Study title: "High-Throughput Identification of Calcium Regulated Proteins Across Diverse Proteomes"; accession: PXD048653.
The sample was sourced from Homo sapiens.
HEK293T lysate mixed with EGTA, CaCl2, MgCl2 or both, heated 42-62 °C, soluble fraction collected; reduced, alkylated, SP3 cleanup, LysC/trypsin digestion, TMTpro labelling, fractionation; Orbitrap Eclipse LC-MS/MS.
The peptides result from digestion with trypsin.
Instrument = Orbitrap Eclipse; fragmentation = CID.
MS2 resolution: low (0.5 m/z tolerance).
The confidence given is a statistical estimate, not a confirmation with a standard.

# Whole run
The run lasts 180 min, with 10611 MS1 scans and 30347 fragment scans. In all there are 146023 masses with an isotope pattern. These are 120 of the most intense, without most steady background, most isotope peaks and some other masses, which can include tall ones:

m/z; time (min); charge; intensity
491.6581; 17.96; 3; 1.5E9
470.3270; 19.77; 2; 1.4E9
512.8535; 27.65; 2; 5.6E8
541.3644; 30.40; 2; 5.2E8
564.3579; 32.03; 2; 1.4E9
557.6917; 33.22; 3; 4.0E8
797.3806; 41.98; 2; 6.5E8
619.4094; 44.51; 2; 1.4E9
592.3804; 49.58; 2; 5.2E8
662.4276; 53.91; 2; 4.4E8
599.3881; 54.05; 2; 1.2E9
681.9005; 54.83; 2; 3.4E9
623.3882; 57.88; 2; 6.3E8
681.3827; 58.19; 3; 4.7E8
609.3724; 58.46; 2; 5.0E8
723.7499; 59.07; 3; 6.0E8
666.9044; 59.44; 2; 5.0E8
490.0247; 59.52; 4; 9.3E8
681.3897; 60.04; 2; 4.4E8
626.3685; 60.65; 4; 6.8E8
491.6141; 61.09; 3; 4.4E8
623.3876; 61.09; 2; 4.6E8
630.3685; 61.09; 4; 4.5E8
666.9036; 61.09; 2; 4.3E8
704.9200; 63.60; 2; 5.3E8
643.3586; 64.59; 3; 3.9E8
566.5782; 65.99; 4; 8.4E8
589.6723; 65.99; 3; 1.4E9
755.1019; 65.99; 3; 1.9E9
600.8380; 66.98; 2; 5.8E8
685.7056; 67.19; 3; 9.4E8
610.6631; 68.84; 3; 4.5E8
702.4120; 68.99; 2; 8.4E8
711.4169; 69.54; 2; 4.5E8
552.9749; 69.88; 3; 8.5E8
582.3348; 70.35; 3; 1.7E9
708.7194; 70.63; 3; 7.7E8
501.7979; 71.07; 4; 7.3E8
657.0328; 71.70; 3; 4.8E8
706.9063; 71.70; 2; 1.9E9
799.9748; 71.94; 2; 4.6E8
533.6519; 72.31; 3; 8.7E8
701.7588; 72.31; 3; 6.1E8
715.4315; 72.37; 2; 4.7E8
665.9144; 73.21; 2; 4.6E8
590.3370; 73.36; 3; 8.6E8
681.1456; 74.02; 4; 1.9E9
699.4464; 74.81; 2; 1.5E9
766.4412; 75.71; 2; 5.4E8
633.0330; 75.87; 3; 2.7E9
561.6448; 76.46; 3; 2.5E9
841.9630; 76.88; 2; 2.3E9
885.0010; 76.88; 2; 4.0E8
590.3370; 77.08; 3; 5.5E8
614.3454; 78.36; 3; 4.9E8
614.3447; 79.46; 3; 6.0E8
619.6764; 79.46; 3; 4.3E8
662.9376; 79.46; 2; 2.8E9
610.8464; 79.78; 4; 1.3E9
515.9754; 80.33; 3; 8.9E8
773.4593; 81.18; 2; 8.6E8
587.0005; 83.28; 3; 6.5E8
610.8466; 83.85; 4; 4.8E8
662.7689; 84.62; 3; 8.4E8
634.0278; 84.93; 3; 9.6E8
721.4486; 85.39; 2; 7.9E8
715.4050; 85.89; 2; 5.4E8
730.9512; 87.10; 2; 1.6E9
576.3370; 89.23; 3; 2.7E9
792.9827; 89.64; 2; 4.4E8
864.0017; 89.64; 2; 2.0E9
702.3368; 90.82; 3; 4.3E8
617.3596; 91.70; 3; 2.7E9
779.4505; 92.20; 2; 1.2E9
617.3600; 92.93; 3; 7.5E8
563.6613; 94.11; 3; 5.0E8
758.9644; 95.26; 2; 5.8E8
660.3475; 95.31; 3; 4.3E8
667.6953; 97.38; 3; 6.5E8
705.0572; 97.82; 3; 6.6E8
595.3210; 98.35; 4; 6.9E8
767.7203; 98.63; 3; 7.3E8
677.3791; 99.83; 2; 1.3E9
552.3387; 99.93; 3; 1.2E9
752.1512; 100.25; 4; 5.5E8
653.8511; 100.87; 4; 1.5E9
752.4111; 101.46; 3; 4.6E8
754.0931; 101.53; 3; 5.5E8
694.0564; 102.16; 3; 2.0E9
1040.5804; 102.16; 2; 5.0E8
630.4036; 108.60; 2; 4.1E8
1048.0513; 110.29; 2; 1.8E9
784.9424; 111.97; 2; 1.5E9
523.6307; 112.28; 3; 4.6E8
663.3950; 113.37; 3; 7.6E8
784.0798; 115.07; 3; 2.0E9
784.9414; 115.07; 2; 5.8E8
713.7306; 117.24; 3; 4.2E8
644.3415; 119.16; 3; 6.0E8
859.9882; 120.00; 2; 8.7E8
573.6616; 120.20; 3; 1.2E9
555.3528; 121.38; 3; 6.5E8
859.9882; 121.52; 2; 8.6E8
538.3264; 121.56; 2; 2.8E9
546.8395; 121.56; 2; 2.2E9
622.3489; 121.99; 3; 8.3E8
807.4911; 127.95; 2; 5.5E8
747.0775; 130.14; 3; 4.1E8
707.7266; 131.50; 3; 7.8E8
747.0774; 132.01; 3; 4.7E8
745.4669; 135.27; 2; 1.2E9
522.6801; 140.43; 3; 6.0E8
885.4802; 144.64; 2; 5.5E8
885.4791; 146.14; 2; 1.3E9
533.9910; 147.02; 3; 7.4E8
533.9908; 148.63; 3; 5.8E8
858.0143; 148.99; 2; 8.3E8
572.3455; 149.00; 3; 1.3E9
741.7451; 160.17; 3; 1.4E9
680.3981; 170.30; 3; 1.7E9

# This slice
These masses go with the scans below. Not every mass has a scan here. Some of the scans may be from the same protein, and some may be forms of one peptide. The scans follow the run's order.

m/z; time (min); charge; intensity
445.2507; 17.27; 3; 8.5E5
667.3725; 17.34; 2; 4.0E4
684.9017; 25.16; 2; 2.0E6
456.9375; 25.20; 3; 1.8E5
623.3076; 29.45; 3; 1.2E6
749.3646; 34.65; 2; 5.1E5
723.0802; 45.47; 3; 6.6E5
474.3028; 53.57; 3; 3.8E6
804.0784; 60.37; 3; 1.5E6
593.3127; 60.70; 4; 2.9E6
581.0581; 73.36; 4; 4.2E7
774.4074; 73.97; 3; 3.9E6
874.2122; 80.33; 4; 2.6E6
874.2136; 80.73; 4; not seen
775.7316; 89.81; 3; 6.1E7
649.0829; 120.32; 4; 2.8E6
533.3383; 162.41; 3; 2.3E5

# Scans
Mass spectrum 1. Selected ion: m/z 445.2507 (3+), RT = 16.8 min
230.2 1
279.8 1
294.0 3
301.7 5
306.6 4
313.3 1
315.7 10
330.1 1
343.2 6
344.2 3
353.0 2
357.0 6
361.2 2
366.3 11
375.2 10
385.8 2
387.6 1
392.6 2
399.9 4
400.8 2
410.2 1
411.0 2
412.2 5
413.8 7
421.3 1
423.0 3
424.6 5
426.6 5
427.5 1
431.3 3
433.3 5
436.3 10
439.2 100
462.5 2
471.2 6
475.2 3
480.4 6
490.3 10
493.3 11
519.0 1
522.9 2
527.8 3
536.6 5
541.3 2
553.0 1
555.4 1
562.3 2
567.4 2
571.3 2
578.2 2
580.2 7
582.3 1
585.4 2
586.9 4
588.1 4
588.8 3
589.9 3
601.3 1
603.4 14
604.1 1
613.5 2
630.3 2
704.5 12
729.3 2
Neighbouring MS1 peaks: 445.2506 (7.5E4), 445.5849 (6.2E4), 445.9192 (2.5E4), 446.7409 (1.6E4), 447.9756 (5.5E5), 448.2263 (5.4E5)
Interpretation: (tmtpro)-STHTLDLSR
Est. probability: 0.99
From: Galectin-3-binding protein (LGALS3BP, Q08380)
Assignments:
230.2 1 none
279.8 1 none
294.0 3 none
301.7 5 none
306.6 4 none
313.3 1 none
315.7 10 b3^2
330.1 1 none
343.2 6 none
344.2 3 none
353.0 2 none
357.0 6 none
361.2 2 none
366.3 11 b4^2
375.2 10 y3
385.8 2 none
387.6 1 none
392.6 2 none
399.9 4 none
400.8 2 none
410.2 1 none
411.0 2 none
412.2 5 none
413.8 7 none
421.3 1 none
423.0 3 none
424.6 5 none
426.6 5 none
427.5 1 none
431.3 3 none
433.3 5 none
436.3 10 none
439.2 100 precursor-H2O^3
462.5 2 none
471.2 6 none
475.2 3 none
480.4 6 b6^2
490.3 10 y4
493.3 11 b2
519.0 1 none
522.9 2 none
527.8 3 none
536.6 5 none
541.3 2 none
553.0 1 none
555.4 1 none
562.3 2 none
567.4 2 none
571.3 2 none
578.2 2 none
580.2 7 none
582.3 1 none
585.4 2 none
586.9 4 none
588.1 4 none
588.8 3 none
589.9 3 none
601.3 1 none
603.4 14 y5
604.1 1 none
613.5 2 none
630.3 2 none
704.5 12 y6
729.3 2 none

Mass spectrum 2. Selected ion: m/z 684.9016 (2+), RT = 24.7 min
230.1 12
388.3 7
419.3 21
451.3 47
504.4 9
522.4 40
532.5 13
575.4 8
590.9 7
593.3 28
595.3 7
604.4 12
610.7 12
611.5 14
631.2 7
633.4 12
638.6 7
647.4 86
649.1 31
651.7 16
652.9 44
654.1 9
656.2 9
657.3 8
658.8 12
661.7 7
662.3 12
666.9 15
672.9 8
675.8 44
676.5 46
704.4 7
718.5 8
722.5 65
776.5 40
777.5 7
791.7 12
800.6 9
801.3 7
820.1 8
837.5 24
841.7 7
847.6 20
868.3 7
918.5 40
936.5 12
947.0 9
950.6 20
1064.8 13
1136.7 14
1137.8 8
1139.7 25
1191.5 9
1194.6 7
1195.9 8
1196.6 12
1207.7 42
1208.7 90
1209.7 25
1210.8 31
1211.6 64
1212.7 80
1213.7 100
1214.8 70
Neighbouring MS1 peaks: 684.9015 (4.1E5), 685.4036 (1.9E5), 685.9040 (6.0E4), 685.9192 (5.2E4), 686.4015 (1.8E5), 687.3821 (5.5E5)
Interpretation: (tmtpro)-NIDEAAK(tmtpro)
Est. probability: 0.99
From: Glycylpeptide N-tetradecanoyltransferase 2 (NMT2, O60551)
Assignments:
230.1 12 none
388.3 7 none
419.3 21 b1
451.3 47 y1
504.4 9 a2 or y2-H2O
522.4 40 y2
532.5 13 b2
575.4 8 y3-H2O
590.9 7 none
593.3 28 y3
595.3 7 none
604.4 12 none
610.7 12 none
611.5 14 none
631.2 7 none
633.4 12 none
638.6 7 none
647.4 86 b3
649.1 31 none
651.7 16 none
652.9 44 none
654.1 9 none
656.2 9 none
657.3 8 none
658.8 12 none
661.7 7 none
662.3 12 none
666.9 15 none
672.9 8 none
675.8 44 precursor-H2O^2
676.5 46 none
704.4 7 y4-H2O
718.5 8 none
722.5 65 y4
776.5 40 b4
777.5 7 b4+i
791.7 12 none
800.6 9 none
801.3 7 none
820.1 8 none
837.5 24 y5
841.7 7 none
847.6 20 b5
868.3 7 none
918.5 40 b6
936.5 12 none
947.0 9 none
950.6 20 y6
1064.8 13 none
1136.7 14 none
1137.8 8 none
1139.7 25 none
1191.5 9 none
1194.6 7 none
1195.9 8 none
1196.6 12 none
1207.7 42 none
1208.7 90 none
1209.7 25 none
1210.8 31 none
1211.6 64 none
1212.7 80 none
1213.7 100 none
1214.8 70 none

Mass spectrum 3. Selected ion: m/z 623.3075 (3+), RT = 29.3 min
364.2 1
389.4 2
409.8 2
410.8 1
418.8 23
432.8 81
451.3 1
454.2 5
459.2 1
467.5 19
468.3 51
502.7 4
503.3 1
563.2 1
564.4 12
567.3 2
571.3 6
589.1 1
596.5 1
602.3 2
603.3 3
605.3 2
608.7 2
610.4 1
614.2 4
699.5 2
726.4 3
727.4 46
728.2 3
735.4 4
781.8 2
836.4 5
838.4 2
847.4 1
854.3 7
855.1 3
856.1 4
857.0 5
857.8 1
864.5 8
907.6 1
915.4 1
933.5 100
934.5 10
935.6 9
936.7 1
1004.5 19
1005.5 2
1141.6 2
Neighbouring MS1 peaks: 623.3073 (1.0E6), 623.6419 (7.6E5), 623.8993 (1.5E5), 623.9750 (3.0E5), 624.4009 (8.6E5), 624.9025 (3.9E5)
Interpretation: (tmtpro)-QMYHAPTDC(cam)ATIR
Est. probability: 0.99
From: E3 ubiquitin-protein ligase ARIH2 (ARIH2, O95376)
Assignments:
364.2 1 none
389.4 2 none
409.8 2 none
410.8 1 none
418.8 23 y7^2
432.8 81 b4^2
451.3 1 none
454.2 5 none
459.2 1 none
467.5 19 y8^2
468.3 51 b5^2
502.7 4 y9^2
503.3 1 none
563.2 1 none
564.4 12 b2
567.3 2 none
571.3 6 y10^2
589.1 1 none
596.5 1 none
602.3 2 y5-H2O
603.3 3 y5-NH3
605.3 2 none
608.7 2 none
610.4 1 none
614.2 4 none
699.5 2 a3
726.4 3 none
727.4 46 b3
728.2 3 none
735.4 4 y6
781.8 2 none
836.4 5 y7
838.4 2 none
847.4 1 none
854.3 7 none
855.1 3 none
856.1 4 none
857.0 5 none
857.8 1 none
864.5 8 b4
907.6 1 none
915.4 1 none
933.5 100 y8
934.5 10 y8+i
935.6 9 none
936.7 1 none
1004.5 19 y9
1005.5 2 y9+i
1141.6 2 y10

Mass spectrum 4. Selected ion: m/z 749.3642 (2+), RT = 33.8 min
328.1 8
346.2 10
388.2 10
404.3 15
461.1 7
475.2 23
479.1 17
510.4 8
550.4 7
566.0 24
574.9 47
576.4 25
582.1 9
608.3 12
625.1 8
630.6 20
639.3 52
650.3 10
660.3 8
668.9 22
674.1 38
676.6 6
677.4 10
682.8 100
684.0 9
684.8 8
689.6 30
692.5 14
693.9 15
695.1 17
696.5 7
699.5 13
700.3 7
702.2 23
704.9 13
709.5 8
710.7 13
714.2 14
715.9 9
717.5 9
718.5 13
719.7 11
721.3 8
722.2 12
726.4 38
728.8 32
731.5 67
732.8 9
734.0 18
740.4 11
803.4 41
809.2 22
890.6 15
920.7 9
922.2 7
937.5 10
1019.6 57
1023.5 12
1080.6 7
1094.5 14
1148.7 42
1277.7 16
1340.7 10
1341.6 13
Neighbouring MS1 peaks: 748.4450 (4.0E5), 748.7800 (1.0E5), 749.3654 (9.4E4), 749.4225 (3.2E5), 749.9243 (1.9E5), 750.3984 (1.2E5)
Interpretation: (tmtpro)-VATLNSEEESD
Est. probability: 0.99
From: Vigilin (HDLBP, Q00341)
Assignments:
328.1 8 none
346.2 10 none
388.2 10 none
404.3 15 b1
461.1 7 y4-H2O
475.2 23 b2
479.1 17 y4
510.4 8 none
550.4 7 none
566.0 24 none
574.9 47 none
576.4 25 b3
582.1 9 none
608.3 12 y5
625.1 8 none
630.6 20 none
639.3 52 none
650.3 10 none
660.3 8 none
668.9 22 none
674.1 38 none
676.6 6 none
677.4 10 none
682.8 100 none
684.0 9 none
684.8 8 none
689.6 30 b4
692.5 14 none
693.9 15 none
695.1 17 y6
696.5 7 none
699.5 13 none
700.3 7 none
702.2 23 none
704.9 13 none
709.5 8 none
710.7 13 none
714.2 14 none
715.9 9 none
717.5 9 none
718.5 13 none
719.7 11 none
721.3 8 none
722.2 12 none
726.4 38 none
728.8 32 none
731.5 67 none
732.8 9 none
734.0 18 none
740.4 11 precursor-H2O^2
803.4 41 b5
809.2 22 y7
890.6 15 b6
920.7 9 none
922.2 7 y8
937.5 10 none
1019.6 57 b7
1023.5 12 y9
1080.6 7 none
1094.5 14 y10
1148.7 42 b8
1277.7 16 b9
1340.7 10 none
1341.6 13 none

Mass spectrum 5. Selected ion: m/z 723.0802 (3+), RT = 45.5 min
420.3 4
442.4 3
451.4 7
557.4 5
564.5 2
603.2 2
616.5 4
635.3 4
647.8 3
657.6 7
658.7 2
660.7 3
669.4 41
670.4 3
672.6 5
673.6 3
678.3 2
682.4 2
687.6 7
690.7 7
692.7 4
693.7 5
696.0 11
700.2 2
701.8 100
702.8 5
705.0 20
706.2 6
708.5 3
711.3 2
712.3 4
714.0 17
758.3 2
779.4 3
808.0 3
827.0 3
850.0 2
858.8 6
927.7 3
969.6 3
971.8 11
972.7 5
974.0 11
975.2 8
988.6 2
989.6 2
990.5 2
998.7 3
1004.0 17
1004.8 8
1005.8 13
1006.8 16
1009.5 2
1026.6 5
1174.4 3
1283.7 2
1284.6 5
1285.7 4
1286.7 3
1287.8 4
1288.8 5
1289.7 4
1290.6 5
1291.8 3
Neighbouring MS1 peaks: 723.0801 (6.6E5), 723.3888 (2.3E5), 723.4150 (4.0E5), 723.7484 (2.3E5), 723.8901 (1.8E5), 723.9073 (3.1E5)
Interpretation: (tmtpro)-M(ox)TVC(cam)LETEK(tmtpro)K(tmtpro)
Est. probability: 0.90
From: Biliverdin reductase A (BLVRA, P53004)
Assignments:
420.3 4 none
442.4 3 none
451.4 7 y1
557.4 5 none
564.5 2 none
603.2 2 none
616.5 4 none
635.3 4 none
647.8 3 none
657.6 7 none
658.7 2 none
660.7 3 none
669.4 41 y6-H2O^2
670.4 3 none
672.6 5 none
673.6 3 none
678.3 2 none
682.4 2 none
687.6 7 none
690.7 7 none
692.7 4 none
693.7 5 none
696.0 11 none
700.2 2 none
701.8 100 none
702.8 5 none
705.0 20 none
706.2 6 none
708.5 3 none
711.3 2 none
712.3 4 none
714.0 17 none
758.3 2 none
779.4 3 none
808.0 3 y8^2
827.0 3 none
850.0 2 none
858.8 6 none
927.7 3 none
969.6 3 none
971.8 11 none
972.7 5 none
974.0 11 none
975.2 8 none
988.6 2 none
989.6 2 none
990.5 2 none
998.7 3 none
1004.0 17 none
1004.8 8 none
1005.8 13 none
1006.8 16 none
1009.5 2 none
1026.6 5 none
1174.4 3 none
1283.7 2 none
1284.6 5 b8
1285.7 4 b8+i
1286.7 3 none
1287.8 4 none
1288.8 5 none
1289.7 4 none
1290.6 5 none
1291.8 3 none

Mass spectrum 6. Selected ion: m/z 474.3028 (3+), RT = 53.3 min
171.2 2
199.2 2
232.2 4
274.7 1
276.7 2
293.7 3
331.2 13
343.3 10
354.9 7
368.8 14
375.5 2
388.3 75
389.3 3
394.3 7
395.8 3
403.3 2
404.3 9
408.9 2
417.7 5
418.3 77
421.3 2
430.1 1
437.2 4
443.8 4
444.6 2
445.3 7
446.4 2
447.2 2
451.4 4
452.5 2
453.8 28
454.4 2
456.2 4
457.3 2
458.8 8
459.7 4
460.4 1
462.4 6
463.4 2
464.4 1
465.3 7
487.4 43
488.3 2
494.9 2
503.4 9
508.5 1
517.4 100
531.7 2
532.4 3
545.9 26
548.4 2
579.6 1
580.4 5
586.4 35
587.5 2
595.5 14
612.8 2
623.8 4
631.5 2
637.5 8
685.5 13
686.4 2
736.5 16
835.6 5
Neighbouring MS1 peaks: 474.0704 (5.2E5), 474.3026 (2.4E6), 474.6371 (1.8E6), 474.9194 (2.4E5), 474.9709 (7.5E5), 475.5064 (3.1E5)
Interpretation: K(tmtpro)FGVVVVGVGR
Est. probability: 0.95
From: Biliverdin reductase A (BLVRA, P53004)
Assignments:
171.2 2 none
199.2 2 none
232.2 4 y2
274.7 1 none
276.7 2 none
293.7 3 y6^2
331.2 13 y3
343.3 10 y7^2
354.9 7 none
368.8 14 b4^2
375.5 2 none
388.3 75 y4
389.3 3 y4+i
394.3 7 none
395.8 3 none
403.3 2 none
404.3 9 none
408.9 2 none
417.7 5 none
418.3 77 b5^2
421.3 2 y9^2
430.1 1 none
437.2 4 none
443.8 4 none
444.6 2 none
445.3 7 none
446.4 2 none
447.2 2 none
451.4 4 none
452.5 2 none
453.8 28 none
454.4 2 none
456.2 4 none
457.3 2 none
458.8 8 none
459.7 4 none
460.4 1 none
462.4 6 none
463.4 2 none
464.4 1 none
465.3 7 none
487.4 43 y5
488.3 2 y5+i
494.9 2 y10^2
503.4 9 none
508.5 1 none
517.4 100 b7^2
531.7 2 none
532.4 3 none
545.9 26 b8^2
548.4 2 none
579.6 1 none
580.4 5 b2
586.4 35 y6
587.5 2 y6+i
595.5 14 b9^2
612.8 2 none
623.8 4 none
631.5 2 none
637.5 8 b3
685.5 13 y7
686.4 2 y7+i
736.5 16 b4
835.6 5 b5

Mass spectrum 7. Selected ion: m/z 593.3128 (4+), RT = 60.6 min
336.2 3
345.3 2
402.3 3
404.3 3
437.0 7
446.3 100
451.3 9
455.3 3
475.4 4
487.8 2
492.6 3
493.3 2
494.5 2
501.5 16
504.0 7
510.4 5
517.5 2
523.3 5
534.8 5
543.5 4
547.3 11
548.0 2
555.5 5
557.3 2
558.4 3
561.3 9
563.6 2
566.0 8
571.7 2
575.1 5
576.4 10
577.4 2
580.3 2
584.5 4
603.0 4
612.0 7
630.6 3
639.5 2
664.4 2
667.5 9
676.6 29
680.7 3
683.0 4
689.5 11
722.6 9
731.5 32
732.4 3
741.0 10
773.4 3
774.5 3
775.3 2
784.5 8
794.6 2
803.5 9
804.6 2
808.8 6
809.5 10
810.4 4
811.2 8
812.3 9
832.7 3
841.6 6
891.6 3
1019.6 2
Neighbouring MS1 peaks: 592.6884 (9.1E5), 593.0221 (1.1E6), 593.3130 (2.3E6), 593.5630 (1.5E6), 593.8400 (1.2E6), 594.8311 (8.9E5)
Interpretation: unassigned

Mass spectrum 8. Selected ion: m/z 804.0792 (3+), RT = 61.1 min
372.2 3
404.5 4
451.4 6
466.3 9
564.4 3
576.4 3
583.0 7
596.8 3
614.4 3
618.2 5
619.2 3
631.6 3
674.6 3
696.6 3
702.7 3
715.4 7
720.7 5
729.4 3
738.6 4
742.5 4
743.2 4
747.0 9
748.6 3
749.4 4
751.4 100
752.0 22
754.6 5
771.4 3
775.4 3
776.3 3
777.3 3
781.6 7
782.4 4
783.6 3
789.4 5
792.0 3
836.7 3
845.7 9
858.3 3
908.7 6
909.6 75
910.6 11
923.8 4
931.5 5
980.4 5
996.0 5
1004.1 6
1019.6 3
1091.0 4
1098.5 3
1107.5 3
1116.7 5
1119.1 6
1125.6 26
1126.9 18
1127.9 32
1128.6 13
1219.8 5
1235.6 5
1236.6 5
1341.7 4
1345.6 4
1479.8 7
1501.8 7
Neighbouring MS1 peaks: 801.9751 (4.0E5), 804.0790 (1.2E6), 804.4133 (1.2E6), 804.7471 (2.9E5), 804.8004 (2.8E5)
Interpretation: not identified

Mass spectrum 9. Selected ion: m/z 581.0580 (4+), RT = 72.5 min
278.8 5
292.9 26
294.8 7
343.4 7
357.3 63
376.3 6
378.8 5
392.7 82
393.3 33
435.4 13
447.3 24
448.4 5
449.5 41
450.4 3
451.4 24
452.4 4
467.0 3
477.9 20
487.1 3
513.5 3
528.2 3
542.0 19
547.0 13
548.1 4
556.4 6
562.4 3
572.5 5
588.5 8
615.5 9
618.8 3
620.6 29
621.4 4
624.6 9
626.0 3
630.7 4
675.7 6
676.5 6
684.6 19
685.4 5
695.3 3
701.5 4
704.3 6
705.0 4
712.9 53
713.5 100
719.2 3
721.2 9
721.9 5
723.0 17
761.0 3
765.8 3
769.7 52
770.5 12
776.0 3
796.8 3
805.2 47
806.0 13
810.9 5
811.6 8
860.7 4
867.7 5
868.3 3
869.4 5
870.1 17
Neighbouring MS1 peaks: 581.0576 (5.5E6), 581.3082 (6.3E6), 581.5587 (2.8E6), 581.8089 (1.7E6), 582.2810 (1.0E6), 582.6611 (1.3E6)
Interpretation: (tmtpro)-AAHEALGQFC(cam)C(cam)ALHK(tmtpro)
Est. probability: 0.99
From: Importin-4 (IPO4, Q8TEX9)
Assignments:
278.8 5 none
292.9 26 b3^2
294.8 7 none
343.4 7 none
357.3 63 b4^2
376.3 6 b1
378.8 5 none
392.7 82 b5^2
393.3 33 none
435.4 13 none
447.3 24 b2
448.4 5 b2+i
449.5 41 b6^2
450.4 3 none
451.4 24 y1
452.4 4 y1+i
467.0 3 none
477.9 20 b7^2
487.1 3 none
513.5 3 none
528.2 3 none
542.0 19 b8^2
547.0 13 y6^2
548.1 4 none
556.4 6 a3
562.4 3 none
572.5 5 none
588.5 8 y2
615.5 9 b9^2
618.8 3 none
620.6 29 y7^2
621.4 4 none
624.6 9 b14^3
626.0 3 none
630.7 4 none
675.7 6 none
676.5 6 none
684.6 19 y8^2
685.4 5 none
695.3 3 none
701.5 4 y3
704.3 6 none
705.0 4 none
712.9 53 y9^2
713.5 100 none
719.2 3 none
721.2 9 none
721.9 5 none
723.0 17 none
761.0 3 none
765.8 3 none
769.7 52 y10^2
770.5 12 none
776.0 3 none
796.8 3 none
805.2 47 y11^2
806.0 13 none
810.9 5 none
811.6 8 none
860.7 4 none
867.7 5 none
868.3 3 none
869.4 5 none
870.1 17 none

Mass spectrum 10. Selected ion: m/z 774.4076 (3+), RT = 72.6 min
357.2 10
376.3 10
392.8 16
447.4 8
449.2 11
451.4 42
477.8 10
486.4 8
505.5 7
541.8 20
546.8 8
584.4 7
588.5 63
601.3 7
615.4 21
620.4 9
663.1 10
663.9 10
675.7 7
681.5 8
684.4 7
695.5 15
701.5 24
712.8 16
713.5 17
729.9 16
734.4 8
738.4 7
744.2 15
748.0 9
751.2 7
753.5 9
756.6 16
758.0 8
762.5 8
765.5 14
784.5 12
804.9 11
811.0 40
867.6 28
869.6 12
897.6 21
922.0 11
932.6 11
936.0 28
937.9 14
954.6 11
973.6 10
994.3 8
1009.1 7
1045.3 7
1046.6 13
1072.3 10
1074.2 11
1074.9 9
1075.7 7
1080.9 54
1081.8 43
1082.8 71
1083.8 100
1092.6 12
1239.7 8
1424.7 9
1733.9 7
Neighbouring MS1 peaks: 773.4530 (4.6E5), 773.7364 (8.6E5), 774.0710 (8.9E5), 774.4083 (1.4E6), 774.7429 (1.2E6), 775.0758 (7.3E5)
Same neutral mass as scan 9, in a different charge state and at about the same time. The peaks in common include that scan's b9^2, y1, y2, y3, y6^2, y7^2, y9^2 and y11^2.
Interpretation: (tmtpro)-AAHEALGQFC(cam)C(cam)ALHK(tmtpro)
Est. probability: 0.99
From: Importin-4 (IPO4, Q8TEX9)
Assignments:
357.2 10 b4^2
376.3 10 b1
392.8 16 b5^2
447.4 8 b2
449.2 11 b6^2
451.4 42 y1
477.8 10 b7^2
486.4 8 none
505.5 7 none
541.8 20 b8^2
546.8 8 y6^2
584.4 7 b3
588.5 63 y2
601.3 7 none
615.4 21 b9^2
620.4 9 y7^2
663.1 10 none
663.9 10 none
675.7 7 none
681.5 8 none
684.4 7 none
695.5 15 b10^2 or b4-H2O
701.5 24 y3
712.8 16 y9^2
713.5 17 b4
729.9 16 none
734.4 8 none
738.4 7 none
744.2 15 none
748.0 9 none
751.2 7 none
753.5 9 none
756.6 16 none
758.0 8 none
762.5 8 none
765.5 14 none
784.5 12 b5
804.9 11 y11^2
811.0 40 b12^2
867.6 28 b13^2
869.6 12 y12^2 or a6
897.6 21 b6
922.0 11 none
932.6 11 y5
936.0 28 b14^2
937.9 14 y13^2
954.6 11 b7
973.6 10 y14^2
994.3 8 none
1009.1 7 none
1045.3 7 none
1046.6 13 none
1072.3 10 none
1074.2 11 none
1074.9 9 none
1075.7 7 none
1080.9 54 none
1081.8 43 none
1082.8 71 b8
1083.8 100 none
1092.6 12 y6
1239.7 8 y7
1424.7 9 y9
1733.9 7 b13

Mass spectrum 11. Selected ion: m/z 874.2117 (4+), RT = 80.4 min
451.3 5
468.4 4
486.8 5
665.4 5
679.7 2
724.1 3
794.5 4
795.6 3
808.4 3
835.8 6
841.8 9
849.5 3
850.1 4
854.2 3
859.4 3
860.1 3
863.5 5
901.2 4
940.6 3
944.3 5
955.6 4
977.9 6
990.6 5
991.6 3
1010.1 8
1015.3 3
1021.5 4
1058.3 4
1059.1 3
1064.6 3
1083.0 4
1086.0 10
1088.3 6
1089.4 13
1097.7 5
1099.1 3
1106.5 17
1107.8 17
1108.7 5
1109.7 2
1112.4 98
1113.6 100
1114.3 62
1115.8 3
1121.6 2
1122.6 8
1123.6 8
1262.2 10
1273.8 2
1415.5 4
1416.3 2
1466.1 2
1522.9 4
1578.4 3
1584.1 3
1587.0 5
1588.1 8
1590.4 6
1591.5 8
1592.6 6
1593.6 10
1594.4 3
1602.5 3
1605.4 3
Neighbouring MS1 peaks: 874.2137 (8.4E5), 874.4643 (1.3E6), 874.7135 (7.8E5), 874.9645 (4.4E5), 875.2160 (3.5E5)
Interpretation: (tmtpro)-YFSNRPGPTPGC(cam)QLPRPNC(cam)PVETLK(tmtpro)
Est. probability: 0.90
From: Cyclin-dependent kinase 7 (CDK7, P50613)
Assignments:
451.3 5 y1
468.4 4 b1
486.8 5 none
665.4 5 y3
679.7 2 none
724.1 3 none
794.5 4 y4
795.6 3 none
808.4 3 none
835.8 6 none
841.8 9 y20^3
849.5 3 none
850.1 4 none
854.2 3 none
859.4 3 none
860.1 3 none
863.5 5 none
901.2 4 none
940.6 3 b14^2
944.3 5 none
955.6 4 b5-NH3
977.9 6 none
990.6 5 y6
991.6 3 y6+i
1010.1 8 none
1015.3 3 none
1021.5 4 none
1058.3 4 none
1059.1 3 none
1064.6 3 none
1083.0 4 none
1086.0 10 y16^2
1088.3 6 none
1089.4 13 none
1097.7 5 none
1099.1 3 none
1106.5 17 b17-H2O^2
1107.8 17 none
1108.7 5 none
1109.7 2 none
1112.4 98 none
1113.6 100 none
1114.3 62 none
1115.8 3 b17^2
1121.6 2 none
1122.6 8 none
1123.6 8 none
1262.2 10 none
1273.8 2 none
1415.5 4 none
1416.3 2 none
1466.1 2 none
1522.9 4 none
1578.4 3 none
1584.1 3 none
1587.0 5 none
1588.1 8 none
1590.4 6 none
1591.5 8 none
1592.6 6 none
1593.6 10 none
1594.4 3 none
1602.5 3 none
1605.4 3 none

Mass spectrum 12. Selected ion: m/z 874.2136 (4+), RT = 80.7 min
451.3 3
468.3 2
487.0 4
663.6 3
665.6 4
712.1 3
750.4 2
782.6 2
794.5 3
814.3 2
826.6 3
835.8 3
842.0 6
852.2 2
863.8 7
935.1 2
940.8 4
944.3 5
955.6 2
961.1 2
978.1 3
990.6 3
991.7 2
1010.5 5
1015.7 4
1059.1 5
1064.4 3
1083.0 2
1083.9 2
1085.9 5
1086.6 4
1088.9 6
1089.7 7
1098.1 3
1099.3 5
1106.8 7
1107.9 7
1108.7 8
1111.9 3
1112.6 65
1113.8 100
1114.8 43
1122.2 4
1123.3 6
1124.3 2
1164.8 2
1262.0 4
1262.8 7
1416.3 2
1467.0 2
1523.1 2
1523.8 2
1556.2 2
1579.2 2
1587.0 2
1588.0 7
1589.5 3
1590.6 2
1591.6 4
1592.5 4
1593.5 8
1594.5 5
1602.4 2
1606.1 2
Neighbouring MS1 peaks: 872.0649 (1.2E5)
Same precursor as scan 11 and at about the same time. The peaks in common include scan 11's b1, y1, y3, y4 and y6.
Interpretation: (tmtpro)-YFSNRPGPTPGC(cam)QLPRPNC(cam)PVETLK(tmtpro)
Est. probability: 0.90
From: Cyclin-dependent kinase 7 (CDK7, P50613)
Assignments:
451.3 3 y1
468.3 2 b1
487.0 4 none
663.6 3 none
665.6 4 y3
712.1 3 none
750.4 2 none
782.6 2 none
794.5 3 y4
814.3 2 none
826.6 3 none
835.8 3 none
842.0 6 none
852.2 2 none
863.8 7 none
935.1 2 none
940.8 4 none
944.3 5 none
955.6 2 none
961.1 2 none
978.1 3 none
990.6 3 y6
991.7 2 none
1010.5 5 none
1015.7 4 none
1059.1 5 none
1064.4 3 none
1083.0 2 none
1083.9 2 none
1085.9 5 none
1086.6 4 none
1088.9 6 none
1089.7 7 none
1098.1 3 none
1099.3 5 none
1106.8 7 none
1107.9 7 none
1108.7 8 none
1111.9 3 none
1112.6 65 none
1113.8 100 none
1114.8 43 none
1122.2 4 none
1123.3 6 none
1124.3 2 none
1164.8 2 none
1262.0 4 none
1262.8 7 none
1416.3 2 none
1467.0 2 none
1523.1 2 none
1523.8 2 none
1556.2 2 none
1579.2 2 none
1587.0 2 none
1588.0 7 none
1589.5 3 none
1590.6 2 none
1591.6 4 none
1592.5 4 none
1593.5 8 none
1594.5 5 none
1602.4 2 none
1606.1 2 none

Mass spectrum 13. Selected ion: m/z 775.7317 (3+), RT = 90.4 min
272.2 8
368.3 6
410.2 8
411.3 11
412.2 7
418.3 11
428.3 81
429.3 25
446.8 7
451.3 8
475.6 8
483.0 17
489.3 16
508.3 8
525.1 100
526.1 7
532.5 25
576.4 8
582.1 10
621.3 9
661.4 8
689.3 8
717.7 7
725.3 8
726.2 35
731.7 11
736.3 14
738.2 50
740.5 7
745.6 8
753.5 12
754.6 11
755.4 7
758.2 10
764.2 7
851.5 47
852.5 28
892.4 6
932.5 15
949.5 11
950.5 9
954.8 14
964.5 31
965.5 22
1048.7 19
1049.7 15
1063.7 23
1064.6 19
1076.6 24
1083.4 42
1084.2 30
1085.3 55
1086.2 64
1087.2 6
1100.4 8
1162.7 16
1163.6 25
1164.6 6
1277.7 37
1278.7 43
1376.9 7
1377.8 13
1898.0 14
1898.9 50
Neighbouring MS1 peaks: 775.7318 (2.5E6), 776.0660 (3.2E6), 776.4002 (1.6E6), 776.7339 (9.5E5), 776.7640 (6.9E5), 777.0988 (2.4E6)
Interpretation: (tmtpro)-LASC(cam)DIVVDVGGEYDPRR
Est. probability: 0.99
From: MYG1 exonuclease (MYG1, Q9HB07)
Assignments:
272.2 8 y4^2
368.3 6 none
410.2 8 y3-H2O
411.3 11 y3-NH3
412.2 7 none
418.3 11 b1
428.3 81 y3
429.3 25 y3+i
446.8 7 y7^2
451.3 8 none
475.6 8 y8^2
483.0 17 b6^2
489.3 16 b2
508.3 8 none
525.1 100 y9^2
526.1 7 none
532.5 25 b7^2
576.4 8 b3
582.1 10 b8^2 or y10^2
621.3 9 none
661.4 8 none
689.3 8 b10^2
717.7 7 b11^2
725.3 8 none
726.2 35 none
731.7 11 none
736.3 14 none
738.2 50 y13^2
740.5 7 none
745.6 8 none
753.5 12 none
754.6 11 none
755.4 7 none
758.2 10 none
764.2 7 none
851.5 47 b5
852.5 28 b5+i
892.4 6 y7
932.5 15 y8-NH3
949.5 11 y8
950.5 9 none
954.8 14 y17^2
964.5 31 b6
965.5 22 b6+i
1048.7 19 y9
1049.7 15 y9+i
1063.7 23 b7
1064.6 19 b7+i
1076.6 24 none
1083.4 42 none
1084.2 30 none
1085.3 55 none
1086.2 64 none
1087.2 6 none
1100.4 8 none
1162.7 16 b8
1163.6 25 y10
1164.6 6 y10+i
1277.7 37 b9
1278.7 43 none
1376.9 7 b10
1377.8 13 none
1898.0 14 b15
1898.9 50 none

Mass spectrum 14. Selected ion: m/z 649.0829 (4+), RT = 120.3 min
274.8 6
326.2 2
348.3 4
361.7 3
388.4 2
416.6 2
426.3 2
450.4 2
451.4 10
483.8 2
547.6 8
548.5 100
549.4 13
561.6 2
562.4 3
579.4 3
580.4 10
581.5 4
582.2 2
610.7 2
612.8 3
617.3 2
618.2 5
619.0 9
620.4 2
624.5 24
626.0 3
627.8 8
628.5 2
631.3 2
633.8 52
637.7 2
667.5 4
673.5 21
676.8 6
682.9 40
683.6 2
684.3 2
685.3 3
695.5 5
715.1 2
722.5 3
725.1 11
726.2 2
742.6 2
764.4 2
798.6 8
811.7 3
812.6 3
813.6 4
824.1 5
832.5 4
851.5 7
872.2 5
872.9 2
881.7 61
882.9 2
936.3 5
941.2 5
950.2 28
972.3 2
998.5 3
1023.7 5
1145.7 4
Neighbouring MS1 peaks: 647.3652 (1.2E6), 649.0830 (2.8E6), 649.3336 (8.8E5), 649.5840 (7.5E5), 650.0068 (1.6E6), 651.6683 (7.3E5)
Interpretation: (tmtpro)-GFAAAEFFHSNYDHFPK(tmtpro)
Est. probability: 0.99
From: Bridge-like lipid transfer protein family member 3A (BLTP3A, Q6BDS2)
Assignments:
274.8 6 y2^2
326.2 2 none
348.3 4 y3^2
361.7 3 none
388.4 2 none
416.6 2 none
426.3 2 none
450.4 2 none
451.4 10 y1
483.8 2 none
547.6 8 none
548.5 100 y2
549.4 13 y2+i
561.6 2 none
562.4 3 b3-H2O
579.4 3 none
580.4 10 b3
581.5 4 b3+i
582.2 2 none
610.7 2 none
612.8 3 none
617.3 2 none
618.2 5 none
619.0 9 y12-H2O^3 or y12-NH3^3
620.4 2 none
624.5 24 none
626.0 3 none
627.8 8 none
628.5 2 none
631.3 2 none
633.8 52 b14^3
637.7 2 none
667.5 4 none
673.5 21 none
676.8 6 none
682.9 40 b15^3
683.6 2 none
684.3 2 none
685.3 3 b10^2
695.5 5 y3
715.1 2 none
722.5 3 b5
725.1 11 y9^2
726.2 2 none
742.6 2 none
764.4 2 none
798.6 8 y10^2
811.7 3 none
812.6 3 none
813.6 4 none
824.1 5 b12^2
832.5 4 y4
851.5 7 b6
872.2 5 none
872.9 2 none
881.7 61 b13^2
882.9 2 none
936.3 5 none
941.2 5 none
950.2 28 b14^2
972.3 2 none
998.5 3 none
1023.7 5 b15^2
1145.7 4 b8

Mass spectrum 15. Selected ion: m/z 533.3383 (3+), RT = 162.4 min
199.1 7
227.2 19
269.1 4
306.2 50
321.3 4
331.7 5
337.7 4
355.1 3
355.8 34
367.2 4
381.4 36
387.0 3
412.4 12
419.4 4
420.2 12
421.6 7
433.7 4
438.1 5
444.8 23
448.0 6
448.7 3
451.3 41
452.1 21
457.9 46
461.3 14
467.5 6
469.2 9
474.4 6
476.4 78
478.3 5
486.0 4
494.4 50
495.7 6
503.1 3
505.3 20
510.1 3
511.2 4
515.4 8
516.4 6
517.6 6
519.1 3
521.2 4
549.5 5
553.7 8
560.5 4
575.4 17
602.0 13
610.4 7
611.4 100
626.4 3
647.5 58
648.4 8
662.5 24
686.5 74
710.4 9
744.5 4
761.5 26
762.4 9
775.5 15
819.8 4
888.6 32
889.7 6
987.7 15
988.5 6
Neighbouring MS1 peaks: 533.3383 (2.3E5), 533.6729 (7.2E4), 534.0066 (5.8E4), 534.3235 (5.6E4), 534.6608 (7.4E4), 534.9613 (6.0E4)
Interpretation: LLPPLLQIVC(cam)K(tmtpro)
Est. probability: 0.99
From: Importin-4 (IPO4, Q8TEX9)
Assignments:
199.1 7 none
227.2 19 b2
269.1 4 none
306.2 50 y2^2 or b3-H2O
321.3 4 none
331.7 5 none
337.7 4 none
355.1 3 none
355.8 34 y3^2
367.2 4 none
381.4 36 none
387.0 3 none
412.4 12 y4^2
419.4 4 none
420.2 12 none
421.6 7 none
433.7 4 none
438.1 5 none
444.8 23 b8^2
448.0 6 none
448.7 3 none
451.3 41 y1
452.1 21 none
457.9 46 none
461.3 14 none
467.5 6 none
469.2 9 none
474.4 6 none
476.4 78 y5^2
478.3 5 none
486.0 4 none
494.4 50 b9^2
495.7 6 none
503.1 3 none
505.3 20 none
510.1 3 none
511.2 4 none
515.4 8 none
516.4 6 none
517.6 6 none
519.1 3 none
521.2 4 none
549.5 5 none
553.7 8 none
560.5 4 none
575.4 17 none
602.0 13 none
610.4 7 none
611.4 100 y2
626.4 3 none
647.5 58 b6
648.4 8 b6+i
662.5 24 none
686.5 74 y9^2
710.4 9 y3
744.5 4 none
761.5 26 none
762.4 9 none
775.5 15 b7
819.8 4 none
888.6 32 b8
889.7 6 b8+i
987.7 15 b9
988.5 6 b9+i

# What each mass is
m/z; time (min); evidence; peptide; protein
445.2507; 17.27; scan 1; (tmtpro)-STHTLDLSR; LGALS3BP
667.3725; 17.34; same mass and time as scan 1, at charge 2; (tmtpro)-STHTLDLSR; LGALS3BP
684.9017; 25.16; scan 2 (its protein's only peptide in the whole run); (tmtpro)-NIDEAAK(tmtpro); NMT2 (rests on one peptide)
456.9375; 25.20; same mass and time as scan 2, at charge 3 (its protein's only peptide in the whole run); (tmtpro)-NIDEAAK(tmtpro); NMT2 (rests on one peptide)
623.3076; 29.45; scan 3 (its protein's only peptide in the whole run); (tmtpro)-QMYHAPTDC(cam)ATIR; ARIH2 (rests on one peptide)
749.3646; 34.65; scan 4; (tmtpro)-VATLNSEEESD; HDLBP
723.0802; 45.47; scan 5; (tmtpro)-M(ox)TVC(cam)LETEK(tmtpro)K(tmtpro); BLVRA
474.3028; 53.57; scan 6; K(tmtpro)FGVVVVGVGR; BLVRA
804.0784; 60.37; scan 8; unknown; -
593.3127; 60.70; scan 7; unknown; -
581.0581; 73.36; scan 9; (tmtpro)-AAHEALGQFC(cam)C(cam)ALHK(tmtpro); IPO4
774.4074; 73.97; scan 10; (tmtpro)-AAHEALGQFC(cam)C(cam)ALHK(tmtpro); IPO4
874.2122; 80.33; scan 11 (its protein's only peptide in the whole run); (tmtpro)-YFSNRPGPTPGC(cam)QLPRPNC(cam)PVETLK(tmtpro); CDK7 (rests on one peptide)
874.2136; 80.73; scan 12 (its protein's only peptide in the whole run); (tmtpro)-YFSNRPGPTPGC(cam)QLPRPNC(cam)PVETLK(tmtpro); CDK7 (rests on one peptide)
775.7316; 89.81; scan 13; (tmtpro)-LASC(cam)DIVVDVGGEYDPRR; MYG1
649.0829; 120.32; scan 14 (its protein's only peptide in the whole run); (tmtpro)-GFAAAEFFHSNYDHFPK(tmtpro); BLTP3A (rests on one peptide)
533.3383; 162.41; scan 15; LLPPLLQIVC(cam)K(tmtpro); IPO4

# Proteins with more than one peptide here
- Scans 5 and 6: 2 peptides of Biliverdin reductase A (BLVRA, P53004). These scans cover residues 8-18 and 201-210 of its 296 residues.
- Scans 9, 10 and 15: 2 peptides of Importin-4 (IPO4, Q8TEX9). These scans cover residues 391-401 and 716-730 of its 1081 residues.